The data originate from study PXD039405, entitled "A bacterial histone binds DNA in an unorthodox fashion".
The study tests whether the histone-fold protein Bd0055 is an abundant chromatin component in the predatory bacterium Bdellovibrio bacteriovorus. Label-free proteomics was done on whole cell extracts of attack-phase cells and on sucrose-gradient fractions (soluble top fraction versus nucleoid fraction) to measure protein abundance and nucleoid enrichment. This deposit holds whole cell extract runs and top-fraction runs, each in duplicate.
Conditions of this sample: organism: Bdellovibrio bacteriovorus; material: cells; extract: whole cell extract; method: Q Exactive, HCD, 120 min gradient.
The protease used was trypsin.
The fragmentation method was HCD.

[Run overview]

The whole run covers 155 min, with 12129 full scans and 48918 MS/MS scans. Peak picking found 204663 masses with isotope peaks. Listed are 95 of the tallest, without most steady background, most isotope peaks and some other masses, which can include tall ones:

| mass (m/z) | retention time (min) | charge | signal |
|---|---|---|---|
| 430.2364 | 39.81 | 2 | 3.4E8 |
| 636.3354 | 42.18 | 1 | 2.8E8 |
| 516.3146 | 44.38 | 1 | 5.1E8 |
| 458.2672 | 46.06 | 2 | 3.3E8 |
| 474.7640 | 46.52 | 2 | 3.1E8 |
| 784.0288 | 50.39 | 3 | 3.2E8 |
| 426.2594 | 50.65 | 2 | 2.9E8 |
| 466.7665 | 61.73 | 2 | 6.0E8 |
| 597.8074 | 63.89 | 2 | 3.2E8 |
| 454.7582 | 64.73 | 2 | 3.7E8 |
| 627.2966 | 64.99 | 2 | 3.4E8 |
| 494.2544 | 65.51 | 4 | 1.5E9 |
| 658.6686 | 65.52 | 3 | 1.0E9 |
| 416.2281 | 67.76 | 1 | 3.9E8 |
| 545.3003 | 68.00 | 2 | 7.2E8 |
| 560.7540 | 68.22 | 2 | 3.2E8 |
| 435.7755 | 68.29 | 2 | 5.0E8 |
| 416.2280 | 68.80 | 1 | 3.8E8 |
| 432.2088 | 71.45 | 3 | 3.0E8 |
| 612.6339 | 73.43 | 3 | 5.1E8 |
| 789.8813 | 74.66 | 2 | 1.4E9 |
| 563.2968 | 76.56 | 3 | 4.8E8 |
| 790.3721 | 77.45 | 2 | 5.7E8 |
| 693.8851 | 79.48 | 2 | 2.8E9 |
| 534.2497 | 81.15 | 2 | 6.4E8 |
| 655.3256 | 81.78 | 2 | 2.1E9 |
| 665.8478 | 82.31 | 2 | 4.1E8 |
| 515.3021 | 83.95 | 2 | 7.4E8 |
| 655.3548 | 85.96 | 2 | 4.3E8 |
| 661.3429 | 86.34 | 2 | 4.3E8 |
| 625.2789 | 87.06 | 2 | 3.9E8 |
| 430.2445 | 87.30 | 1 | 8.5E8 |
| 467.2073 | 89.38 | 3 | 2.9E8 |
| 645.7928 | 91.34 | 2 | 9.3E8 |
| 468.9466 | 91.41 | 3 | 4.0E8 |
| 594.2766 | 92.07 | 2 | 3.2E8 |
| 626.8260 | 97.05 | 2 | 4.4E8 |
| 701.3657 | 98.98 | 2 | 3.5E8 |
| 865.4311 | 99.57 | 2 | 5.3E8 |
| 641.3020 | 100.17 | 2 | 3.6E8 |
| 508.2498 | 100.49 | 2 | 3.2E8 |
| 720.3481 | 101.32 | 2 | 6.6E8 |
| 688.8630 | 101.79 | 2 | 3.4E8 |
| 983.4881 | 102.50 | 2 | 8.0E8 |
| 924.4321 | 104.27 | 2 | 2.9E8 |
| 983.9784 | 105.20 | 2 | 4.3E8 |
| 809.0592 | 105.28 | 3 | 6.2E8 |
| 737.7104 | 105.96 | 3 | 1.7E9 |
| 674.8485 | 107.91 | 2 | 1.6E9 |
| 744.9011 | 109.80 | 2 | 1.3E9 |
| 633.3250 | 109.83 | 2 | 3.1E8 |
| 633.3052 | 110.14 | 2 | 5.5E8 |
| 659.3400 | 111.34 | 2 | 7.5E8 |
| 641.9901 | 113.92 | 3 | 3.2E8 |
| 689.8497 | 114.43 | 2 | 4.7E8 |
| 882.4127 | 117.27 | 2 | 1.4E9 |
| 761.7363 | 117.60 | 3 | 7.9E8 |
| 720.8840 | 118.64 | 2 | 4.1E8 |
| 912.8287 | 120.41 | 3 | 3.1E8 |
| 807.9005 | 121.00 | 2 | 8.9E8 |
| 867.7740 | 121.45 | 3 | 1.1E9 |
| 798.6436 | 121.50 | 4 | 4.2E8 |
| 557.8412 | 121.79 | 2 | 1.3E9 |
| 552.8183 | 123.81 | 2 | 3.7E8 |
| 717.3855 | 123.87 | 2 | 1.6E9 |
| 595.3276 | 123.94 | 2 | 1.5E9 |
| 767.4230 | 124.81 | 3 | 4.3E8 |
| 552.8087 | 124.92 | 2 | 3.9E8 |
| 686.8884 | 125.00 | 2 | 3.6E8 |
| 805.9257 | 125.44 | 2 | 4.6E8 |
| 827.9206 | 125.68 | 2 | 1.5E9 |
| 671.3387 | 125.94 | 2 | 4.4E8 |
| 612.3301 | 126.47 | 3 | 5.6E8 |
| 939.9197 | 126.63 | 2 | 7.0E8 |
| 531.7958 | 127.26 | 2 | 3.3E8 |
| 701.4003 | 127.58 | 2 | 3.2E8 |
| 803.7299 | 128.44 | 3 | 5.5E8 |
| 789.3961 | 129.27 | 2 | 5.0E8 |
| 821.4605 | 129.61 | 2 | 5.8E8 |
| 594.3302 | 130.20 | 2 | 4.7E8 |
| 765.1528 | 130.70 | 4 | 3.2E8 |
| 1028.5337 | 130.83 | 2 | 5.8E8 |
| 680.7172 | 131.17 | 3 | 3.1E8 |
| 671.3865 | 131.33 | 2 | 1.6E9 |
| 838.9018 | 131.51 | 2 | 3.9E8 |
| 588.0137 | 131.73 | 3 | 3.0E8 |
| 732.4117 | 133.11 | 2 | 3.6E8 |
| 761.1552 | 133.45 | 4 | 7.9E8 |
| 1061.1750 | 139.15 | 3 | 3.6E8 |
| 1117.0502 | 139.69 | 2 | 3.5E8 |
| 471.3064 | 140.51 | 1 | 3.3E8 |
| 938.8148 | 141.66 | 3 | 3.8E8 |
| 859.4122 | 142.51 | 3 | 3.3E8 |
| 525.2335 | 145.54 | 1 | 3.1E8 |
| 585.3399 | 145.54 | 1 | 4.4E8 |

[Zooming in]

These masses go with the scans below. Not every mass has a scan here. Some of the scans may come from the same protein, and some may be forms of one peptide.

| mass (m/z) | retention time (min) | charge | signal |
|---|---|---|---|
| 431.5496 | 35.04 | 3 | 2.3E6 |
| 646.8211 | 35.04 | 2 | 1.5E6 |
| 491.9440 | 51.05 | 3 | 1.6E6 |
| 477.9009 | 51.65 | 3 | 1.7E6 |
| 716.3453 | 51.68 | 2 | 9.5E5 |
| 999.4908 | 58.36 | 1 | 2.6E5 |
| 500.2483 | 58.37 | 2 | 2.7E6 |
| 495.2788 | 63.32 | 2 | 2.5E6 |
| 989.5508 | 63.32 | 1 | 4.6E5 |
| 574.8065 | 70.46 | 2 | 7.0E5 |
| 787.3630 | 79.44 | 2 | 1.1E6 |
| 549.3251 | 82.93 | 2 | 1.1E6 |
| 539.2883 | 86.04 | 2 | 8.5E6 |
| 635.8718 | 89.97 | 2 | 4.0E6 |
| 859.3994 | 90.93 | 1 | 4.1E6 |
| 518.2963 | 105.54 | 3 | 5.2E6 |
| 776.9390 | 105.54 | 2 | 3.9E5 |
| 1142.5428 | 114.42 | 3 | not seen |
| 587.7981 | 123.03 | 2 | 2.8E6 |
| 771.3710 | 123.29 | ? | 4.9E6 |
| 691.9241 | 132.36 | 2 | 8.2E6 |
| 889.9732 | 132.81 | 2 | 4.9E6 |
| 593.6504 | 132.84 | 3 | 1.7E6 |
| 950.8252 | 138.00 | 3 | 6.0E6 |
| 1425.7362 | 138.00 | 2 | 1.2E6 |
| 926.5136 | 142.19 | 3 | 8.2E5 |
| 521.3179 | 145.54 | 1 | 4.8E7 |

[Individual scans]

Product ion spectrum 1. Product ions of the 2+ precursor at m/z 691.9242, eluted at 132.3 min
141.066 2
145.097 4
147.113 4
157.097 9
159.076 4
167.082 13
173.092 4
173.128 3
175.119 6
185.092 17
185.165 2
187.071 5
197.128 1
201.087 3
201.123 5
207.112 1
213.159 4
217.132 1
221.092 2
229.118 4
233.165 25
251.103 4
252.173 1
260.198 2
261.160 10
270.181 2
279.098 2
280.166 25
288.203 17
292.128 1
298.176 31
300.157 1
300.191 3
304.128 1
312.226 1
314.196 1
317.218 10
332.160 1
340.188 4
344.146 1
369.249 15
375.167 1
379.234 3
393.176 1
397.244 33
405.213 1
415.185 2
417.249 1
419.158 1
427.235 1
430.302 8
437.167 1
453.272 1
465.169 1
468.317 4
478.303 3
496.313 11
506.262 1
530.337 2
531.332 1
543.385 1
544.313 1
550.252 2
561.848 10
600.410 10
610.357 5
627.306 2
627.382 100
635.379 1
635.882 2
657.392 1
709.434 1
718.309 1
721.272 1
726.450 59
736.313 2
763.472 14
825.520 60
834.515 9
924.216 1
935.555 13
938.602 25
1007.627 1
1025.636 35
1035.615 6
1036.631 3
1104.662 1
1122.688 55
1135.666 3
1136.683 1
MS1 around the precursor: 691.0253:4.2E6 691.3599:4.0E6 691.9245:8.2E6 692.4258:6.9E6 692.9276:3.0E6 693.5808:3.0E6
Fragment matches: {"y1 +R": 175.119, "y2 +I": 288.203, "y3 +E": 417.249, "y5 +PL": 627.382, "y6 +V": 726.450, "y7 +V": 825.520, "y8 +L": 938.602, "y9 +S": 1025.636, "y10 +P": 1122.688, "y10++": 561.848, "y11++ +F": 635.379, "b2 +IF": 261.160, "b6": 657.392, "y5-NH3": 610.357, "y9-H2O": 1007.627, "b4-H2O": 427.235, "a2": 233.165, "int PS-CO": 157.097, "int PS-H2O": 167.082, "int SL-CO": 173.128, "int PS": 185.092, "int LV-CO": 185.165, "int VP": 197.128, "int SL": 201.123, "int LV": 213.159, "int PSL-H2O": 280.166, "int PSL": 298.176, "int SLV": 300.191, "int LVV": 312.226, "int FPS": 332.160, "int PLE": 340.188, "int PSLV": 397.244, "int PLEI": 453.272, "int PSLVV": 496.313}
Proposed peptide: IFPSLVVPLEIR
P(correct): 0.99
Next best: none
Looks chimeric with: ADIDYGTAESLTAYGIIGLK/3 at m/z 691.03, with y1 147.113, b2 187.071, y2 260.198, b3 300.157, y3 317.218, b4 415.185, y4 430.302, y5 543.385, y6 600.410, b7 736.313, y7 763.472, y9 935.555, y11 1135.666

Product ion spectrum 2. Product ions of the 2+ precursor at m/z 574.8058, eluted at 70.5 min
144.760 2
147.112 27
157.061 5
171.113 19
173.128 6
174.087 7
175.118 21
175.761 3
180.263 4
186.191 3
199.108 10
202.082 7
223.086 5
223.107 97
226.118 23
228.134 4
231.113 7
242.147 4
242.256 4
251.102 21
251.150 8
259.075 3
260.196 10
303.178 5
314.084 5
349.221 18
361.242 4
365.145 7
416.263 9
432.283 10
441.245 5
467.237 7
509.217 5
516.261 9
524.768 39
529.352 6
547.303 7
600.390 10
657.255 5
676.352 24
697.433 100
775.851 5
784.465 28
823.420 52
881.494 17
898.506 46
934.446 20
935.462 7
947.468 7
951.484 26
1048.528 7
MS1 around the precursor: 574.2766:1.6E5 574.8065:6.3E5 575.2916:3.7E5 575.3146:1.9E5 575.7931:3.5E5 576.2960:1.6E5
Fragment matches: {"y1 +R": 175.118, "y2 +Q": 303.178, "y3 +L": 416.263, "y4 +I": 529.352, "y5 +A": 600.390, "y6 +P": 697.433, "y6++": 349.221, "y7 +S": 784.465, "y8 +N": 898.506, "b2 +SY": 251.102, "b3 +N": 365.145, "y8-NH3": 881.494, "y8-NH3++": 441.245, "a2": 223.107, "int NS-CO": 174.087, "int NS": 202.082, "int LQ": 242.147}
Proposed peptide: SYNSPAILQR
P(correct): 0.99
Next best: none
Looks chimeric with: TPQFEDATIK/2 at m/z 575.29, with y1 147.112, b2 199.108, y2 260.196, y3 361.242, y4 432.283, y6 676.352, y7 823.420, y9 1048.528

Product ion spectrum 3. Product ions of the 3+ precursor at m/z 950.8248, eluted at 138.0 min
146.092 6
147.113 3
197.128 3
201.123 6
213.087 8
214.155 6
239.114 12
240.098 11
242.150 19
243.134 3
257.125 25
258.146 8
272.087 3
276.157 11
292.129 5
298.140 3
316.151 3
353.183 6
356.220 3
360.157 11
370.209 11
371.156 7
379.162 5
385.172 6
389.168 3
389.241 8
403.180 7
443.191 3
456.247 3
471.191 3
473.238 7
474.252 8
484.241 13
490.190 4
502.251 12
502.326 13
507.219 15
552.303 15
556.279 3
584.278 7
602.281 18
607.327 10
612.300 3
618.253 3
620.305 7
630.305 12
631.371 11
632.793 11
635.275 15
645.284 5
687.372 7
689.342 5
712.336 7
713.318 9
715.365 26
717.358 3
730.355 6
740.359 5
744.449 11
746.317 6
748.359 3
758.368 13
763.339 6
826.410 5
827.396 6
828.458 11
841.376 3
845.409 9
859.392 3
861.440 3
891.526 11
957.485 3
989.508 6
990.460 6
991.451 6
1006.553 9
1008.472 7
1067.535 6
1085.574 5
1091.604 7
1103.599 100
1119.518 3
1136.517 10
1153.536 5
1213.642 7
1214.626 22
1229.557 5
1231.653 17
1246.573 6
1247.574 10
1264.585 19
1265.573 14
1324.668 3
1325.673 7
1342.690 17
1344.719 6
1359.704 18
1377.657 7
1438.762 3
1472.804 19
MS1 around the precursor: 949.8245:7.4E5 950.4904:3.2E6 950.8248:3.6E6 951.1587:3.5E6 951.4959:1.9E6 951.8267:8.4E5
Fragment matches: {"y1 +K": 147.113, "y2 +E": 276.157, "y3 +I": 389.241, "y4 +L": 502.326, "y5 +E": 631.371, "y6 +L": 744.449, "y7 +F": 891.526, "y8 +D": 1006.553, "y9 +P": 1103.599, "y9++": 552.303, "y10 +Q": 1231.653, "y11 +Q": 1359.704, "y12 +L": 1472.804, "b2 +LS": 201.123, "b3 +D": 316.151, "b4 +S": 403.180, "b5 +V": 502.251, "b6 +Q": 630.305, "b7 +Q": 758.368, "b8 +S": 845.409, "b9 +Y": 1008.472, "b10 +Q": 1136.517, "b11 +Q": 1264.585, "b12 +I": 1377.657, "y2-H2O": 258.146, "y8-NH3": 989.508, "y9-H2O": 1085.574, "y10-H2O": 1213.642, "y10-NH3": 1214.626, "y10-H2O++": 607.327, "y11-NH3": 1342.690, "b3-H2O": 298.140, "b4-H2O": 385.172, "b5-H2O": 484.241, "b6-H2O": 612.300, "b7-H2O": 740.359, "b8-H2O": 827.396, "b9-H2O": 990.460, "b9-NH3": 991.451, "b11-H2O": 1246.573, "b11-NH3": 1247.574, "a5": 474.252, "int PD": 213.087, "int QI-CO": 214.155, "int QI": 242.150, "int LE": 243.134, "int QQ": 257.125, "int YQ": 292.129, "int LEL": 356.220, "int PDF": 360.157, "int QQI": 370.209, "int QSY": 379.162, "int SDSV": 389.168, "int PDFL": 473.238, "int QQSY": 507.219, "int PDFLE": 602.281, "int PDFLEL": 715.365}
Proposed peptide: LSDSVQQSYQQILQQPDFLELIEK at M+1
P(correct): 0.99
Next best: none

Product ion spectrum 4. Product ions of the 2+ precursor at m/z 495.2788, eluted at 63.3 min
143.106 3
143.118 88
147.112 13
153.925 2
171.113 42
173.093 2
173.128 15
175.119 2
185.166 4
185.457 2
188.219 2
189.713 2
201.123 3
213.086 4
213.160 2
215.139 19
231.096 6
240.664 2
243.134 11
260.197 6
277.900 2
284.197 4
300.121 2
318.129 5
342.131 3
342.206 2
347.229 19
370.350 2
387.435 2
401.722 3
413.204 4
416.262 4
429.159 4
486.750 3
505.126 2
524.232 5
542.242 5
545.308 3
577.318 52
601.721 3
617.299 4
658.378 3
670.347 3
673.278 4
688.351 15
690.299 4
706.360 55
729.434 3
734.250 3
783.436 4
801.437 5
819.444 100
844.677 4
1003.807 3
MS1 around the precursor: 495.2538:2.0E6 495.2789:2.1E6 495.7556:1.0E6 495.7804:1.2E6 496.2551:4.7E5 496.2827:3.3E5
Fragment matches: {"y1 +K": 147.112, "y2 +L": 260.197, "y3 +S": 347.229, "y5 +TE": 577.318, "y6 +E": 706.360, "y7 +L": 819.444, "b2 +AV": 171.113, "b3 +L": 284.197, "y6-H2O": 688.351, "y7-H2O": 801.437, "a2": 143.118, "int SL-CO": 173.128, "int VL-CO": 185.166, "int SL": 201.123, "int ET-H2O": 213.086, "int VL": 213.160, "int LE-CO": 215.139, "int ET": 231.096, "int LE": 243.134, "int TES-H2O": 300.121, "int TES": 318.129}
Proposed peptide: AVLETESLK
P(correct): 0.85
Next best: none

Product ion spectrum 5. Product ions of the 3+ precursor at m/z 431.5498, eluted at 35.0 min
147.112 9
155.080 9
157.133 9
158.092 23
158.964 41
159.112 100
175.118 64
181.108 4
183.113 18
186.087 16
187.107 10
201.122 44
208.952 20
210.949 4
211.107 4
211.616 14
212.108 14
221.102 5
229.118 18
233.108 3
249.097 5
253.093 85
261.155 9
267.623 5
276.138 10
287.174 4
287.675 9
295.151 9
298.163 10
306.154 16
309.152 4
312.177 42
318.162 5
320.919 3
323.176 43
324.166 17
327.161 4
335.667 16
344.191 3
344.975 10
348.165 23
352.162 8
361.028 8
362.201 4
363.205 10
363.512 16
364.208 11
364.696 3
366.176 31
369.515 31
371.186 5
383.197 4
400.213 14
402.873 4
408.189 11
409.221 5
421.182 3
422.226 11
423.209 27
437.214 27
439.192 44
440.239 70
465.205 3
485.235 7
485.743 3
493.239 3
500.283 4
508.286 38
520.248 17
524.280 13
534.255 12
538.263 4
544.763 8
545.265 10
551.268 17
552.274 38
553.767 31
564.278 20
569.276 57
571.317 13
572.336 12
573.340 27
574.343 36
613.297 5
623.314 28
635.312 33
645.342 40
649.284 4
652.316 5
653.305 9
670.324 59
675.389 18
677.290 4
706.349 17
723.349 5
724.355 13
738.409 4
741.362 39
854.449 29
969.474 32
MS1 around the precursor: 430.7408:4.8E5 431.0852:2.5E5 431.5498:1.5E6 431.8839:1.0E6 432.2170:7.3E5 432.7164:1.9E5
Fragment matches: {"y1 +R": 175.118, "y2 +H": 312.177, "y3 +Q": 440.239, "y4 +E": 569.276, "y5 +T": 670.324, "y5++": 335.667, "y6 +A": 741.362, "y6++": 371.186, "y7 +L": 854.449, "y8 +D": 969.474, "y8++": 485.235, "y9++ +H": 553.767, "y9+++": 369.515, "b2 +SV": 187.107, "b3 +H": 324.166, "b4 +D": 439.192, "b5 +L": 552.274, "b6 +A": 623.314, "b7 +T": 724.355, "y1-NH3": 158.092, "y2-NH3": 295.151, "y3-H2O": 422.226, "y3-NH3": 423.209, "y3-NH3++": 212.108, "y4-H2O": 551.268, "y4-H2O++": 276.138, "y5-H2O": 652.316, "y5-NH3": 653.305, "y6-H2O": 723.349, "y9-H2O++": 544.763, "b3-H2O": 306.154, "b4-H2O": 421.182, "b7-H2O": 706.349, "a2": 159.112, "a5": 524.280, "int DL-CO": 201.122, "int DL": 229.118, "int HD": 253.093, "int VHD": 352.162, "int HDL": 366.176, "int HDLA": 437.214, "y9-H2O++ iso1": 545.265}
Proposed peptide: SVHDLATEQHR
P(correct): 0.99
Next best: none

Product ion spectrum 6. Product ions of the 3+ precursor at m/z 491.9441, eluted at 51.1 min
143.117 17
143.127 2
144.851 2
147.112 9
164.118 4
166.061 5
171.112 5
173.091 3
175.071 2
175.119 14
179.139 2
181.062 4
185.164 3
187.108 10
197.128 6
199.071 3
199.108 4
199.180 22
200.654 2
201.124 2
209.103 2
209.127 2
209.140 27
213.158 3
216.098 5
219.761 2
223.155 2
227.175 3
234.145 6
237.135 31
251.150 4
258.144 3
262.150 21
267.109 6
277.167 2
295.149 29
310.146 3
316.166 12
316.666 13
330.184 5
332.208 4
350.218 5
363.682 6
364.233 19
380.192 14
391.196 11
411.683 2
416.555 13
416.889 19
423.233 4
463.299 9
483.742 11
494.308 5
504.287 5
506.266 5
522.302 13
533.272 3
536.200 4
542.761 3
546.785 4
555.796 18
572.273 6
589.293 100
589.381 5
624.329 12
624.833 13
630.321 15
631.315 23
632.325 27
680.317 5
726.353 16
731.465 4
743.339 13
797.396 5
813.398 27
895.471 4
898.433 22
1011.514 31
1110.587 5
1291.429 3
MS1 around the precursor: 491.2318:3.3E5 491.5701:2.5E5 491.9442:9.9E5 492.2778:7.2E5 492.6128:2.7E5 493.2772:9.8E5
Fragment matches: {"y1 +R": 175.119, "y2 +S": 262.150, "y3 +E": 391.196, "y5 +PT": 589.293, "y5++": 295.149, "y6 +H": 726.353, "y6++": 363.682, "y7 +A": 797.396, "y8 +T": 898.433, "y9 +L": 1011.514, "y9++": 506.266, "y10 +V": 1110.587, "y10++": 555.796, "y11++ +H": 624.329, "y11+++": 416.555, "b2 +II": 227.175, "b3 +H": 364.233, "b4 +V": 463.299, "y5-NH3": 572.273, "y10-H2O++": 546.785, "a2": 199.180, "int PT-CO": 171.112, "int TA": 173.091, "int VL-CO": 185.164, "int PT": 199.108, "int AH": 209.103, "int HV-CO": 209.140, "int VL": 213.158, "int IH-CO": 223.155, "int HV": 237.135, "int IH": 251.150, "int IHV": 350.218, "int LTAH": 423.233, "y11+++ iso1": 416.889, "y11++ iso1": 624.833}
Proposed peptide: IIHVLTAHPTESR
P(correct): 0.99
Next best: none

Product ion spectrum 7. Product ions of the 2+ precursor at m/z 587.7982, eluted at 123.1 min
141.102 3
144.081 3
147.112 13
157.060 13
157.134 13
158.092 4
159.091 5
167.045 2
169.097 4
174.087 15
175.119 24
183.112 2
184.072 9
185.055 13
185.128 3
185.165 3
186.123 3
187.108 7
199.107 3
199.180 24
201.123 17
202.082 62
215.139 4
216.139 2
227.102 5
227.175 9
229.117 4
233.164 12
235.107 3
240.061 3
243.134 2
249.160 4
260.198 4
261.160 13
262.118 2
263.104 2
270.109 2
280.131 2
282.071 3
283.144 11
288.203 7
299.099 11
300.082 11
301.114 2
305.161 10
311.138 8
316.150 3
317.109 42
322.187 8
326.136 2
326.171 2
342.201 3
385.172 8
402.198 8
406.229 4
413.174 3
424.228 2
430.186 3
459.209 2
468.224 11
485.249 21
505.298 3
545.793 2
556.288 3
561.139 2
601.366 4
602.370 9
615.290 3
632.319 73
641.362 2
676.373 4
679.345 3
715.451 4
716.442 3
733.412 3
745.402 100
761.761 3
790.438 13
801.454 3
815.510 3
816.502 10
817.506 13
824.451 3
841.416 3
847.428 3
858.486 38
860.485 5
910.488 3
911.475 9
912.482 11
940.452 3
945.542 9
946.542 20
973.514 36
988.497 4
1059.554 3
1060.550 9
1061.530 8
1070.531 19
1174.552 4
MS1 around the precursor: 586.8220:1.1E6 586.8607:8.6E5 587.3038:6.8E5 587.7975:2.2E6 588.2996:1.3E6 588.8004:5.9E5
Fragment matches: {"y1 +R": 175.119, "y2 +F": 322.187, "y3 +Y": 485.249, "y4 +F": 632.319, "y5 +I": 745.402, "y6 +I": 858.486, "y7 +D": 973.514, "y8 +S": 1060.550, "b2 +NS": 202.082, "b3 +D": 317.109, "y1-NH3": 158.092, "y2-NH3": 305.161, "y3-NH3": 468.224, "y4-NH3": 615.290, "b2-H2O": 184.072, "b2-NH3": 185.055, "b3-H2O": 299.099, "b3-NH3": 300.082, "a2": 174.087, "int II-CO": 199.180, "int DI-CO": 201.123, "int II": 227.175, "int DI": 229.117, "int IF-CO": 233.164, "int IF": 261.160, "int FY-CO": 283.144, "int FY": 311.138, "int SDI": 316.150, "int DII": 342.201}
Proposed peptide: NSDIIFYFR
P(correct): 0.99
Next best: none

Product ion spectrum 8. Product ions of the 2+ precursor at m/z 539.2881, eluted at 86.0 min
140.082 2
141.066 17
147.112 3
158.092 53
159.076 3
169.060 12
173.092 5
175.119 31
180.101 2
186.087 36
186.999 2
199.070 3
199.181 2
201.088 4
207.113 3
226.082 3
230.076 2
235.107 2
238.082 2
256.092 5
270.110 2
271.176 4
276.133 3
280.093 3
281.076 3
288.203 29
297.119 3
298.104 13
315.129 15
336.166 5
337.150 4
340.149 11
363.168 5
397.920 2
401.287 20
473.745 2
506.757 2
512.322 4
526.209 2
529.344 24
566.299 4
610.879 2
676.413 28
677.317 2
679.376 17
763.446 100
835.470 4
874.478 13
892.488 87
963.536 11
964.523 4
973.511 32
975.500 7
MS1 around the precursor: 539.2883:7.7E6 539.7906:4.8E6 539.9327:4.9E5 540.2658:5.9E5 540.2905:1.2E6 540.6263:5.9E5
Fragment matches: {"y1 +R": 175.119, "y2 +L": 288.203, "y6": 763.446, "y7 +E": 892.488, "b2 +NA": 186.087, "b3 +E": 315.129, "y2-NH3": 271.176, "y7-H2O": 874.478, "b2-NH3": 169.060, "b3-H2O": 297.119, "b3-NH3": 298.104, "a2": 158.092, "int AE-CO": 173.092, "int AE": 201.088}
Proposed peptide: NAEYLQALR
P(correct): 0.50
Next best: none

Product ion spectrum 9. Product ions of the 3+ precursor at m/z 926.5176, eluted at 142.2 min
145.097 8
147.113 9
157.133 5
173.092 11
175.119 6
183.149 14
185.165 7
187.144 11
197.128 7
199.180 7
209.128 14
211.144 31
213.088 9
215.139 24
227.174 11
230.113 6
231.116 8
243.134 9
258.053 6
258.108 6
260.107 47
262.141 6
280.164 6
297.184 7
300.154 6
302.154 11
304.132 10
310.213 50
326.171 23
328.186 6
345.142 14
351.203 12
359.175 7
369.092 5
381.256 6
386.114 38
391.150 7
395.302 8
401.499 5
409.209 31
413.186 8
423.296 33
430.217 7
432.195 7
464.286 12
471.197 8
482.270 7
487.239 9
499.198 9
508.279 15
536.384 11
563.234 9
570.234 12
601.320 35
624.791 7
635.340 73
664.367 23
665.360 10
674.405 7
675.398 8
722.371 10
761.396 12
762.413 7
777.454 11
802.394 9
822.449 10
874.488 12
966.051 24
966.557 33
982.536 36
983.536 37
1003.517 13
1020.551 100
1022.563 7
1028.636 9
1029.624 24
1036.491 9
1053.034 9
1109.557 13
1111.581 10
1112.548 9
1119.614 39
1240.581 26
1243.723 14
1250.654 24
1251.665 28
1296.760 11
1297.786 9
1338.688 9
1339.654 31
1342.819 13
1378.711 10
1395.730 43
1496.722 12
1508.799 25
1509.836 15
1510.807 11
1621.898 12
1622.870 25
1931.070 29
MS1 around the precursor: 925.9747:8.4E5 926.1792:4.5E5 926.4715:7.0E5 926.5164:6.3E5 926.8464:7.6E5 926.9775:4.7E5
Fragment matches: {"y1 +K": 147.113, "y2 +D": 262.141, "y5 +PYL": 635.340, "y8 +PHI": 982.536, "y9 +E": 1111.581, "y11 +NL": 1338.688, "y12 +G": 1395.730, "y13 +I": 1508.799, "y14 +I": 1621.898, "y17 +PIV": 1931.070, "y17++": 966.051, "b2 +TA": 173.092, "b3 +M": 304.132, "b4 +Q": 432.195, "b5 +M": 563.234, "y12-NH3": 1378.711, "b12-NH3": 1251.665, "a2": 145.097, "int MVA": 302.154, "int PIV": 310.213, "int QMV": 359.175, "int MQM": 391.150, "int IPIV": 423.296, "int PIVII": 536.384, "y17++ iso1": 966.557, "y8 iso1": 983.536}
Proposed peptide: TAMQMVAIPIVIIGNLEPHIPYLDK at M+1
P(correct): 0.90
Next best: none

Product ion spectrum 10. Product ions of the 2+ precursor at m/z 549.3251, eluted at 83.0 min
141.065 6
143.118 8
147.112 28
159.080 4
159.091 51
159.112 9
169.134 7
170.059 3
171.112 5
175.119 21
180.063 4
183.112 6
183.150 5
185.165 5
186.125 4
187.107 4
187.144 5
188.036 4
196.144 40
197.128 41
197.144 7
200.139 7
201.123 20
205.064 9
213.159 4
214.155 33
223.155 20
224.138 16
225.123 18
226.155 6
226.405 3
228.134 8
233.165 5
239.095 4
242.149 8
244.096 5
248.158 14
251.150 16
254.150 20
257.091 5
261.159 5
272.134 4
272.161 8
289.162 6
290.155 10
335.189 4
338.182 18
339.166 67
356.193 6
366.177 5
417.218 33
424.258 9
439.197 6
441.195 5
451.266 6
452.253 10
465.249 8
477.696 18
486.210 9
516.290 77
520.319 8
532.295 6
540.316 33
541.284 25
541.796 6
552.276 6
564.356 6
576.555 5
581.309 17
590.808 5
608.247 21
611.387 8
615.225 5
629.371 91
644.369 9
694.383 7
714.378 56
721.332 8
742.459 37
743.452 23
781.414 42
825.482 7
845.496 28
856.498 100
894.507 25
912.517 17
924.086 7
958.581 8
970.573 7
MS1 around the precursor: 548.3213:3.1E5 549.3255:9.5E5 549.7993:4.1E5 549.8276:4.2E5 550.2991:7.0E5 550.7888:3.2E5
Fragment matches: {"y1 +R": 175.119, "y2 +N": 289.162, "y3 +Q": 417.218, "y4 +V": 516.290, "y5 +L": 629.371, "y6 +L": 742.459, "y7 +N": 856.498, "b2 +QL": 242.149, "b3 +N": 356.193, "y2-NH3": 272.134, "b2-H2O": 224.138, "b2-NH3": 225.123, "b3-H2O": 338.182, "b3-NH3": 339.166, "b4-H2O": 451.266, "b4-NH3": 452.253, "b5-H2O": 564.356, "a2": 214.155, "parent-H2O++": 540.316, "int LV-CO": 185.165, "int LN-CO": 200.139, "int LV": 213.159, "int LN": 228.134}
Proposed peptide: QLNLLVQNR
P(correct): 0.99
Next best: none

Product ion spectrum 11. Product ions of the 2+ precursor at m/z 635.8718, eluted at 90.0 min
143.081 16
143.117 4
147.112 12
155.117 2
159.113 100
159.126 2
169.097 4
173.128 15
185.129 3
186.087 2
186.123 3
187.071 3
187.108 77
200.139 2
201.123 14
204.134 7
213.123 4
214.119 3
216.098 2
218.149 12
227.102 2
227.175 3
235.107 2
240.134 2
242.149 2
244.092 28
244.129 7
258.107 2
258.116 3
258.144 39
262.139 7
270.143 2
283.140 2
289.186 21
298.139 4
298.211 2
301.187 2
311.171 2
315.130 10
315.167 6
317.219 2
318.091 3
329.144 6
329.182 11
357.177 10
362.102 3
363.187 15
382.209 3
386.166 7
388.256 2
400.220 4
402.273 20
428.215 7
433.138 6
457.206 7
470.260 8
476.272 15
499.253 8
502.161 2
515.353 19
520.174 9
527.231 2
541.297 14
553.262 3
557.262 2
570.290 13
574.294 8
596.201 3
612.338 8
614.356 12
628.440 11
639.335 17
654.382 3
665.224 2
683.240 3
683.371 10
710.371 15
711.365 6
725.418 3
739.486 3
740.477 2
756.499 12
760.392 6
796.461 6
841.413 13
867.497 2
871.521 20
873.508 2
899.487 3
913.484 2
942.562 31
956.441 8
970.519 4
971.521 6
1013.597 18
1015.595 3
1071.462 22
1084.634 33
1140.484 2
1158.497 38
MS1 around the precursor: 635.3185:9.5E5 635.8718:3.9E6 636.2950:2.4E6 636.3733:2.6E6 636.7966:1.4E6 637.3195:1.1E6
Fragment matches: {"y1 +K": 147.112, "y2 +A": 218.149, "y3 +A": 289.186, "y4 +I": 402.273, "y5 +I": 515.353, "y6 +I": 628.440, "y7 +Q": 756.499, "y8 +D": 871.521, "y9 +A": 942.562, "y10 +A": 1013.597, "y11 +A": 1084.634, "b2 +SV": 187.108, "b3 +A": 258.144, "b4 +A": 329.182, "b5 +A": 400.220, "y2-H2O": 200.139, "y2-NH3": 201.123, "b2-H2O": 169.097, "b3-H2O": 240.134, "b4-H2O": 311.171, "b5-H2O": 382.209, "a2": 159.113, "a4": 301.187, "int AA": 143.081, "int IA": 185.129, "int AD": 187.071, "int AAA": 214.119, "int DQ-CO": 216.098, "int II": 227.175, "int QI": 242.149, "int DQ": 244.092, "int AAD": 258.107, "int IIA": 298.211, "int ADQ": 315.130, "int AAAD": 329.144, "int DQI": 357.177, "int AADQ": 386.166, "int ADQI": 428.215, "int DQII": 470.260}
Proposed peptide: SVAAADQIIIAAK
P(correct): 0.99
Next best: none

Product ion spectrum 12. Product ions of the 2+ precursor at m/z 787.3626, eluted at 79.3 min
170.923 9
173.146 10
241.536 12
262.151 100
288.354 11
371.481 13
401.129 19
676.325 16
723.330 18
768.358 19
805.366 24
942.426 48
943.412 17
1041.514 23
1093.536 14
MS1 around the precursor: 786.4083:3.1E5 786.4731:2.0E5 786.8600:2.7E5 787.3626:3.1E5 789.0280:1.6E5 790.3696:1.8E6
Fragment matches: {"y2 +SR": 262.151, "y6": 676.325, "y7 +E": 805.366, "y8 +H": 942.426, "b7": 768.358, "b4-H2O": 401.129}
Proposed peptide: EDSSLVHEALDDSR at M+1
P(correct): 0.90
Next best: none

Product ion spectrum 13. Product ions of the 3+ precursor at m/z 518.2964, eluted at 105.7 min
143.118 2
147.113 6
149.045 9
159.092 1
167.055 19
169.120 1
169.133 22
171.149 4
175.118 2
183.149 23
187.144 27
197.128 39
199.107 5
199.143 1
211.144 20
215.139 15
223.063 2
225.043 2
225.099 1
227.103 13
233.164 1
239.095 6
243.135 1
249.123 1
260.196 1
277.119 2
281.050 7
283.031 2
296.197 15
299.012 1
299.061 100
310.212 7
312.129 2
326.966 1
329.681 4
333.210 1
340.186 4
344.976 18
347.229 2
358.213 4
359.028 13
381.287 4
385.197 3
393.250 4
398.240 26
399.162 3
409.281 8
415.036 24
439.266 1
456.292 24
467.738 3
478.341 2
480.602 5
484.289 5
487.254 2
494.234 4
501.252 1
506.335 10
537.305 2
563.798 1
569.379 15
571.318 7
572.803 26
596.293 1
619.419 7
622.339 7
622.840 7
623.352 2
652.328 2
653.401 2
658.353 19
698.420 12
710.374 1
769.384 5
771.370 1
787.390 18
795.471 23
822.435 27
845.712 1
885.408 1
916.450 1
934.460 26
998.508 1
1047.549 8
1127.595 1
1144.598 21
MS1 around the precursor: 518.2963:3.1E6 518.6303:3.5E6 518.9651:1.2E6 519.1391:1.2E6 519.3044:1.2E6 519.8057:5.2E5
Fragment matches: {"y1 +K": 147.113, "y2 +L": 260.196, "y3 +S": 347.229, "y4 +H": 484.289, "y5 +S": 571.318, "y6 +S": 658.353, "y6++": 329.681, "y7 +E": 787.390, "y8 +F": 934.460, "y8++": 467.738, "y9 +L": 1047.549, "y10 +P": 1144.598, "y10++": 572.803, "y11++ +V": 622.339, "y13+++ +PV": 480.602, "b2 +LP": 211.144, "b3 +V": 310.212, "b4 +V": 409.281, "b5 +P": 506.335, "b6 +L": 619.419, "y7-H2O": 769.384, "y7-H2O++": 385.197, "y8-H2O": 916.450, "y10-H2O++": 563.798, "a2": 183.149, "a4": 381.287, "a5": 478.341, "int PVV": 296.197, "int SSH": 312.129, "int PLF": 358.213, "int PVVP": 393.250, "int SSHS": 399.162, "int PLFE": 487.254, "int PVVPLF": 653.401, "y11++ iso1": 622.840}
Proposed peptide: LPVVPLFESSHSLK
P(correct): 0.99
Next best: none

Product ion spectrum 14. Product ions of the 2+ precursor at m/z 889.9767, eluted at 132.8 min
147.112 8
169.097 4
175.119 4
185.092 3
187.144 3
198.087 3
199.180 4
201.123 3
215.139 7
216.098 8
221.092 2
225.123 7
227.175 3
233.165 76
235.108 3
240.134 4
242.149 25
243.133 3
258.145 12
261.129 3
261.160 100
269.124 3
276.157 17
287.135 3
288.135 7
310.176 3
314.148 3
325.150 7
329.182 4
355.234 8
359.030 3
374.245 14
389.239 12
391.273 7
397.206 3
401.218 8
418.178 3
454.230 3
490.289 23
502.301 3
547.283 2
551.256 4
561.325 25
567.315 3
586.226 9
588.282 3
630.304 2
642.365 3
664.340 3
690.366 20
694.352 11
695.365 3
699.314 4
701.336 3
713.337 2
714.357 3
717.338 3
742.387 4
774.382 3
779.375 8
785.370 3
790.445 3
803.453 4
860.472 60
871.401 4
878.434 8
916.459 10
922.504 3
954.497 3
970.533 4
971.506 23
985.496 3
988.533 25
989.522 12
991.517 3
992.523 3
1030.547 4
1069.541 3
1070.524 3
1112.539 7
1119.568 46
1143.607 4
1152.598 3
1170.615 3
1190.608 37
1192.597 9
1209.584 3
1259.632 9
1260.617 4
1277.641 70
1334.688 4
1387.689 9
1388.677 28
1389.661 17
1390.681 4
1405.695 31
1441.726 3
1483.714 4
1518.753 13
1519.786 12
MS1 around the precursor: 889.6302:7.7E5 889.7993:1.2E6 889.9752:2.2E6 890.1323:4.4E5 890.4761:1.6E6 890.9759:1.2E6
Fragment matches: {"y1 +K": 147.112, "y2 +E": 276.157, "y3 +I": 389.239, "y4 +T": 490.289, "y5 +A": 561.325, "y6 +E": 690.366, "y7 +L": 803.453, "y8 +G": 860.472, "y9 +Q": 988.533, "y10 +M": 1119.568, "y11 +A": 1190.608, "y12 +S": 1277.641, "y13 +Q": 1405.695, "b2 +FL": 261.160, "b3 +I": 374.245, "b4 +Q": 502.301, "y2-H2O": 258.145, "y9-H2O": 970.533, "y9-NH3": 971.506, "y12-H2O": 1259.632, "y12-NH3": 1260.617, "y13-H2O": 1387.689, "y13-NH3": 1388.677, "y13-H2O++": 694.352, "b6-H2O": 642.365, "b7-NH3": 774.382, "a2": 233.165, "int TI-CO": 187.144, "int QS-H2O": 198.087, "int LI-CO": 199.180, "int TI": 215.139, "int QS": 216.098, "int LE-H2O": 225.123, "int LI": 227.175, "int IQ": 242.149, "int LE": 243.133, "int QSA-H2O": 269.124, "int QSA": 287.135, "int IQS": 329.182, "int LIQ": 355.234, "int QSAM": 418.178}
Proposed peptide: FLIQSAMQGLEATIEK
P(correct): 0.90
Next best: none

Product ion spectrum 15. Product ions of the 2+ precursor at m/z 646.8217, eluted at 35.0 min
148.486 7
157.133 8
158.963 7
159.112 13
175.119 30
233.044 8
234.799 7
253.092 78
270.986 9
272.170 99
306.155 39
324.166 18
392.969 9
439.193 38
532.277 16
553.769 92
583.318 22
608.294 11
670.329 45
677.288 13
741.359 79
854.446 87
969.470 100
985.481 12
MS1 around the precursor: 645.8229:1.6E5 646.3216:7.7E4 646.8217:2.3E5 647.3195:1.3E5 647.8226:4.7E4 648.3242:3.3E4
The same neutral mass as scan 5, at another charge and at about the same time. Recurring here: scan 5's b3, b4, y1, y5, y6, y7, y8 and y9++.
Fragment matches: {"y1 +R": 175.119, "y5": 670.329, "y6 +A": 741.359, "y7 +L": 854.446, "y8 +D": 969.470, "y9++ +H": 553.769, "b3 +SVH": 324.166, "b4 +D": 439.193, "b3-H2O": 306.155, "a2": 159.112, "int HD": 253.092}
Proposed peptide: SVHDLATEQHR
P(correct): 0.99
Next best: none

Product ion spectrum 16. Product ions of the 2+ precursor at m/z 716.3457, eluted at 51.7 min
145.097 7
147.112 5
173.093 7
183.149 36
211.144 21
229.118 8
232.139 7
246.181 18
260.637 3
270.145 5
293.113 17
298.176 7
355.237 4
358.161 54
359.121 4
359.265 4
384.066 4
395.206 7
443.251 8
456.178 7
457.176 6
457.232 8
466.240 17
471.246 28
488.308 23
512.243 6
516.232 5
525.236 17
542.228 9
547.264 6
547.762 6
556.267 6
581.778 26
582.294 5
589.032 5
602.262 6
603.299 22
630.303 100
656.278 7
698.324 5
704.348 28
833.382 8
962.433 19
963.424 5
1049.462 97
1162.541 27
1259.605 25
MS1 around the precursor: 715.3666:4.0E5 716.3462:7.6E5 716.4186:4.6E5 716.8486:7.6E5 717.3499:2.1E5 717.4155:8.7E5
Fragment matches: {"y2 +GR": 232.139, "y3 +Y": 395.206, "y4 +A": 466.240, "y5 +H": 603.299, "y6 +T": 704.348, "y7 +E": 833.382, "y8 +E": 962.433, "y9 +S": 1049.462, "y9++": 525.236, "y10 +L": 1162.541, "y10++": 581.778, "y11 +P": 1259.605, "y11++": 630.303, "b2 +TA": 173.093, "b3 +P": 270.145, "y9-H2O++": 516.232, "a2": 145.097, "int PL-CO": 183.149, "int PL": 211.144, "int PLS": 298.176}
Proposed peptide: TAPLSEETHAYGR
P(correct): 0.99
Next best: none

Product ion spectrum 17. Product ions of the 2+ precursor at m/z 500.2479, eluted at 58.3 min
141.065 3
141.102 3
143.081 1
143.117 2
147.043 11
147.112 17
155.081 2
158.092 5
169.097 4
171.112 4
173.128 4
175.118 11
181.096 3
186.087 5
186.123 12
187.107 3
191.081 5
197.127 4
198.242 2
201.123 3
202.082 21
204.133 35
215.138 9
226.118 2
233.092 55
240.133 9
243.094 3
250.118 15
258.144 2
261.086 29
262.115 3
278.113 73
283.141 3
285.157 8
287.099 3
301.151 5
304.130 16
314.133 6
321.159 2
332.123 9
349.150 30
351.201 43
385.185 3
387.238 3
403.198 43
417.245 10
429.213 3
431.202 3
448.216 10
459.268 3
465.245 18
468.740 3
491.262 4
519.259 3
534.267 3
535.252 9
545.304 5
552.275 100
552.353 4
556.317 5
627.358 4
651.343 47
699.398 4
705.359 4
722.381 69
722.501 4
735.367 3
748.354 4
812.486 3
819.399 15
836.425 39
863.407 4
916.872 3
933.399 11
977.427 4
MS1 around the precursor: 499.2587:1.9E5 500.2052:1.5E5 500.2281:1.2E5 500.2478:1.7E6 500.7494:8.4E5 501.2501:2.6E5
Fragment matches: {"y1 +K": 147.112, "y2 +G": 204.133, "y3 +F": 351.201, "y4 +N": 465.245, "y5 +S": 552.275, "y6 +V": 651.343, "y7 +A": 722.381, "y8 +N": 836.425, "b2 +YN": 278.113, "b3 +A": 349.150, "b4 +V": 448.216, "b5 +S": 535.252, "y2-H2O": 186.123, "y2-NH3": 187.107, "y5-H2O": 534.267, "y7-NH3": 705.359, "y8-NH3": 819.399, "b2-NH3": 261.086, "b3-NH3": 332.123, "a2": 250.118, "a3": 321.159, "int AV-CO": 143.117, "int NA-CO": 158.092, "int AV": 171.112, "int NA": 186.087, "int SN": 202.082, "int AVS-H2O": 240.133, "int AVS": 258.144, "int VSN-H2O": 283.141, "int NAV": 285.157, "int VSN": 301.151}
Proposed peptide: YNAVSNFGK
P(correct): 0.99
Next best: none

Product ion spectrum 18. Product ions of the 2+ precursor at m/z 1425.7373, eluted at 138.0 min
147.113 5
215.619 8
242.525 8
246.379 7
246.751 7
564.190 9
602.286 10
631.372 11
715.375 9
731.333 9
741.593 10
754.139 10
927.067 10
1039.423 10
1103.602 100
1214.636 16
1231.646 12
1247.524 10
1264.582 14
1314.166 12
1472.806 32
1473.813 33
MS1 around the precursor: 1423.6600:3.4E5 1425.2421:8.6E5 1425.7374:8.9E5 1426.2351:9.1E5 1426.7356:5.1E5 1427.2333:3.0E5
Fragment matches: {"y1 +K": 147.113, "y5": 631.372, "y9": 1103.602, "y10 +Q": 1231.646, "y12 +LQ": 1472.806, "b11": 1264.582, "y10-NH3": 1214.636, "int PDFLE": 602.286, "y12 iso1": 1473.813}
Proposed peptide: LSDSVQQSYQQILQQPDFLELIEK at M+1
P(correct): 0.90
Next best: none

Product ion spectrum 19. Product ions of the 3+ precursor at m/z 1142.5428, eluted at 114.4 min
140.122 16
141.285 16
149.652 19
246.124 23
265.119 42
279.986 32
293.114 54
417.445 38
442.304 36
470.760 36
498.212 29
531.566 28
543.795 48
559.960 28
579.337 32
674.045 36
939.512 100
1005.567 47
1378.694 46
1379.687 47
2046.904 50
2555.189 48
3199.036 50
Fragment matches: no assignments
Proposed peptide: unknown

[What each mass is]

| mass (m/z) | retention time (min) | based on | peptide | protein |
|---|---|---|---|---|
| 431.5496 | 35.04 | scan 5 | SVHDLATEQHR | ppc |
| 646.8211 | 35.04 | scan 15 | SVHDLATEQHR | ppc |
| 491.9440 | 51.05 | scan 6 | IIHVLTAHPTESR | ppc |
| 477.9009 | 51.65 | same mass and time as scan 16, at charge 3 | TAPLSEETHAYGR | ppc |
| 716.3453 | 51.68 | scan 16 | TAPLSEETHAYGR | ppc |
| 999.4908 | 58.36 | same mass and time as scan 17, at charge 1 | YNAVSNFGK | pgsA |
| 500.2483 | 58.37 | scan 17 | YNAVSNFGK | pgsA |
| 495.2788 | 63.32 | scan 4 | AVLETESLK | - |
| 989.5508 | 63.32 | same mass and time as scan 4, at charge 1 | AVLETESLK | - |
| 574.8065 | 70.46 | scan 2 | SYNSPAILQR | ppc |
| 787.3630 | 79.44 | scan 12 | EDSSLVHEALDDSR at M+1 | ppc |
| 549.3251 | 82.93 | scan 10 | QLNLLVQNR | ppc |
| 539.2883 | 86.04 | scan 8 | NAEYLQALR (uncertain) | - |
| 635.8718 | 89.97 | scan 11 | SVAAADQIIIAAK | pgsA |
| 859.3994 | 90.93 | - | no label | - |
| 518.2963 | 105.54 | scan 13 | LPVVPLFESSHSLK | ppc |
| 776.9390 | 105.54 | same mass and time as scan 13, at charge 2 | LPVVPLFESSHSLK | ppc |
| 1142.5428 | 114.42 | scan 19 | no label | - |
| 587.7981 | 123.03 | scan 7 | NSDIIFYFR | ppc |
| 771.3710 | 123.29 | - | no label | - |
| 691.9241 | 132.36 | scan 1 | IFPSLVVPLEIR | ppc |
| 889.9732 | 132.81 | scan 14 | FLIQSAMQGLEATIEK | ppc |
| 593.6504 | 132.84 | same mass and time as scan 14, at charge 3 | FLIQSAMQGLEATIEK | ppc |
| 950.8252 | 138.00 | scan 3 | LSDSVQQSYQQILQQPDFLELIEK at M+1 | ppc |
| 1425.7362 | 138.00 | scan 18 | LSDSVQQSYQQILQQPDFLELIEK at M+1 | ppc |
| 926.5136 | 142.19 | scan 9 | TAMQMVAIPIVIIGNLEPHIPYLDK at M+1 | pgsA |
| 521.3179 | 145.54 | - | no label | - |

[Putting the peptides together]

- Scans 1, 2, 3, 5, 6, 7, 10, 12, 13, 14, 15, 16 and 18: 11 peptides of Phosphoenolpyruvate carboxylase (ppc, Q6MQ73). These scans cover residues 139-173, 339-349, 367-392, 447-460, 507-522, 571-589 and 611-634 of its 821 residues.
- Scans 9, 11 and 17: 3 peptides of CDP-diacylglycerol--glycerol-3-phosphate 3-phosphatidyltransferase (pgsA, Q6MLT8). These scans cover residues 61-69, 113-125 and 132-156 of its 186 residues.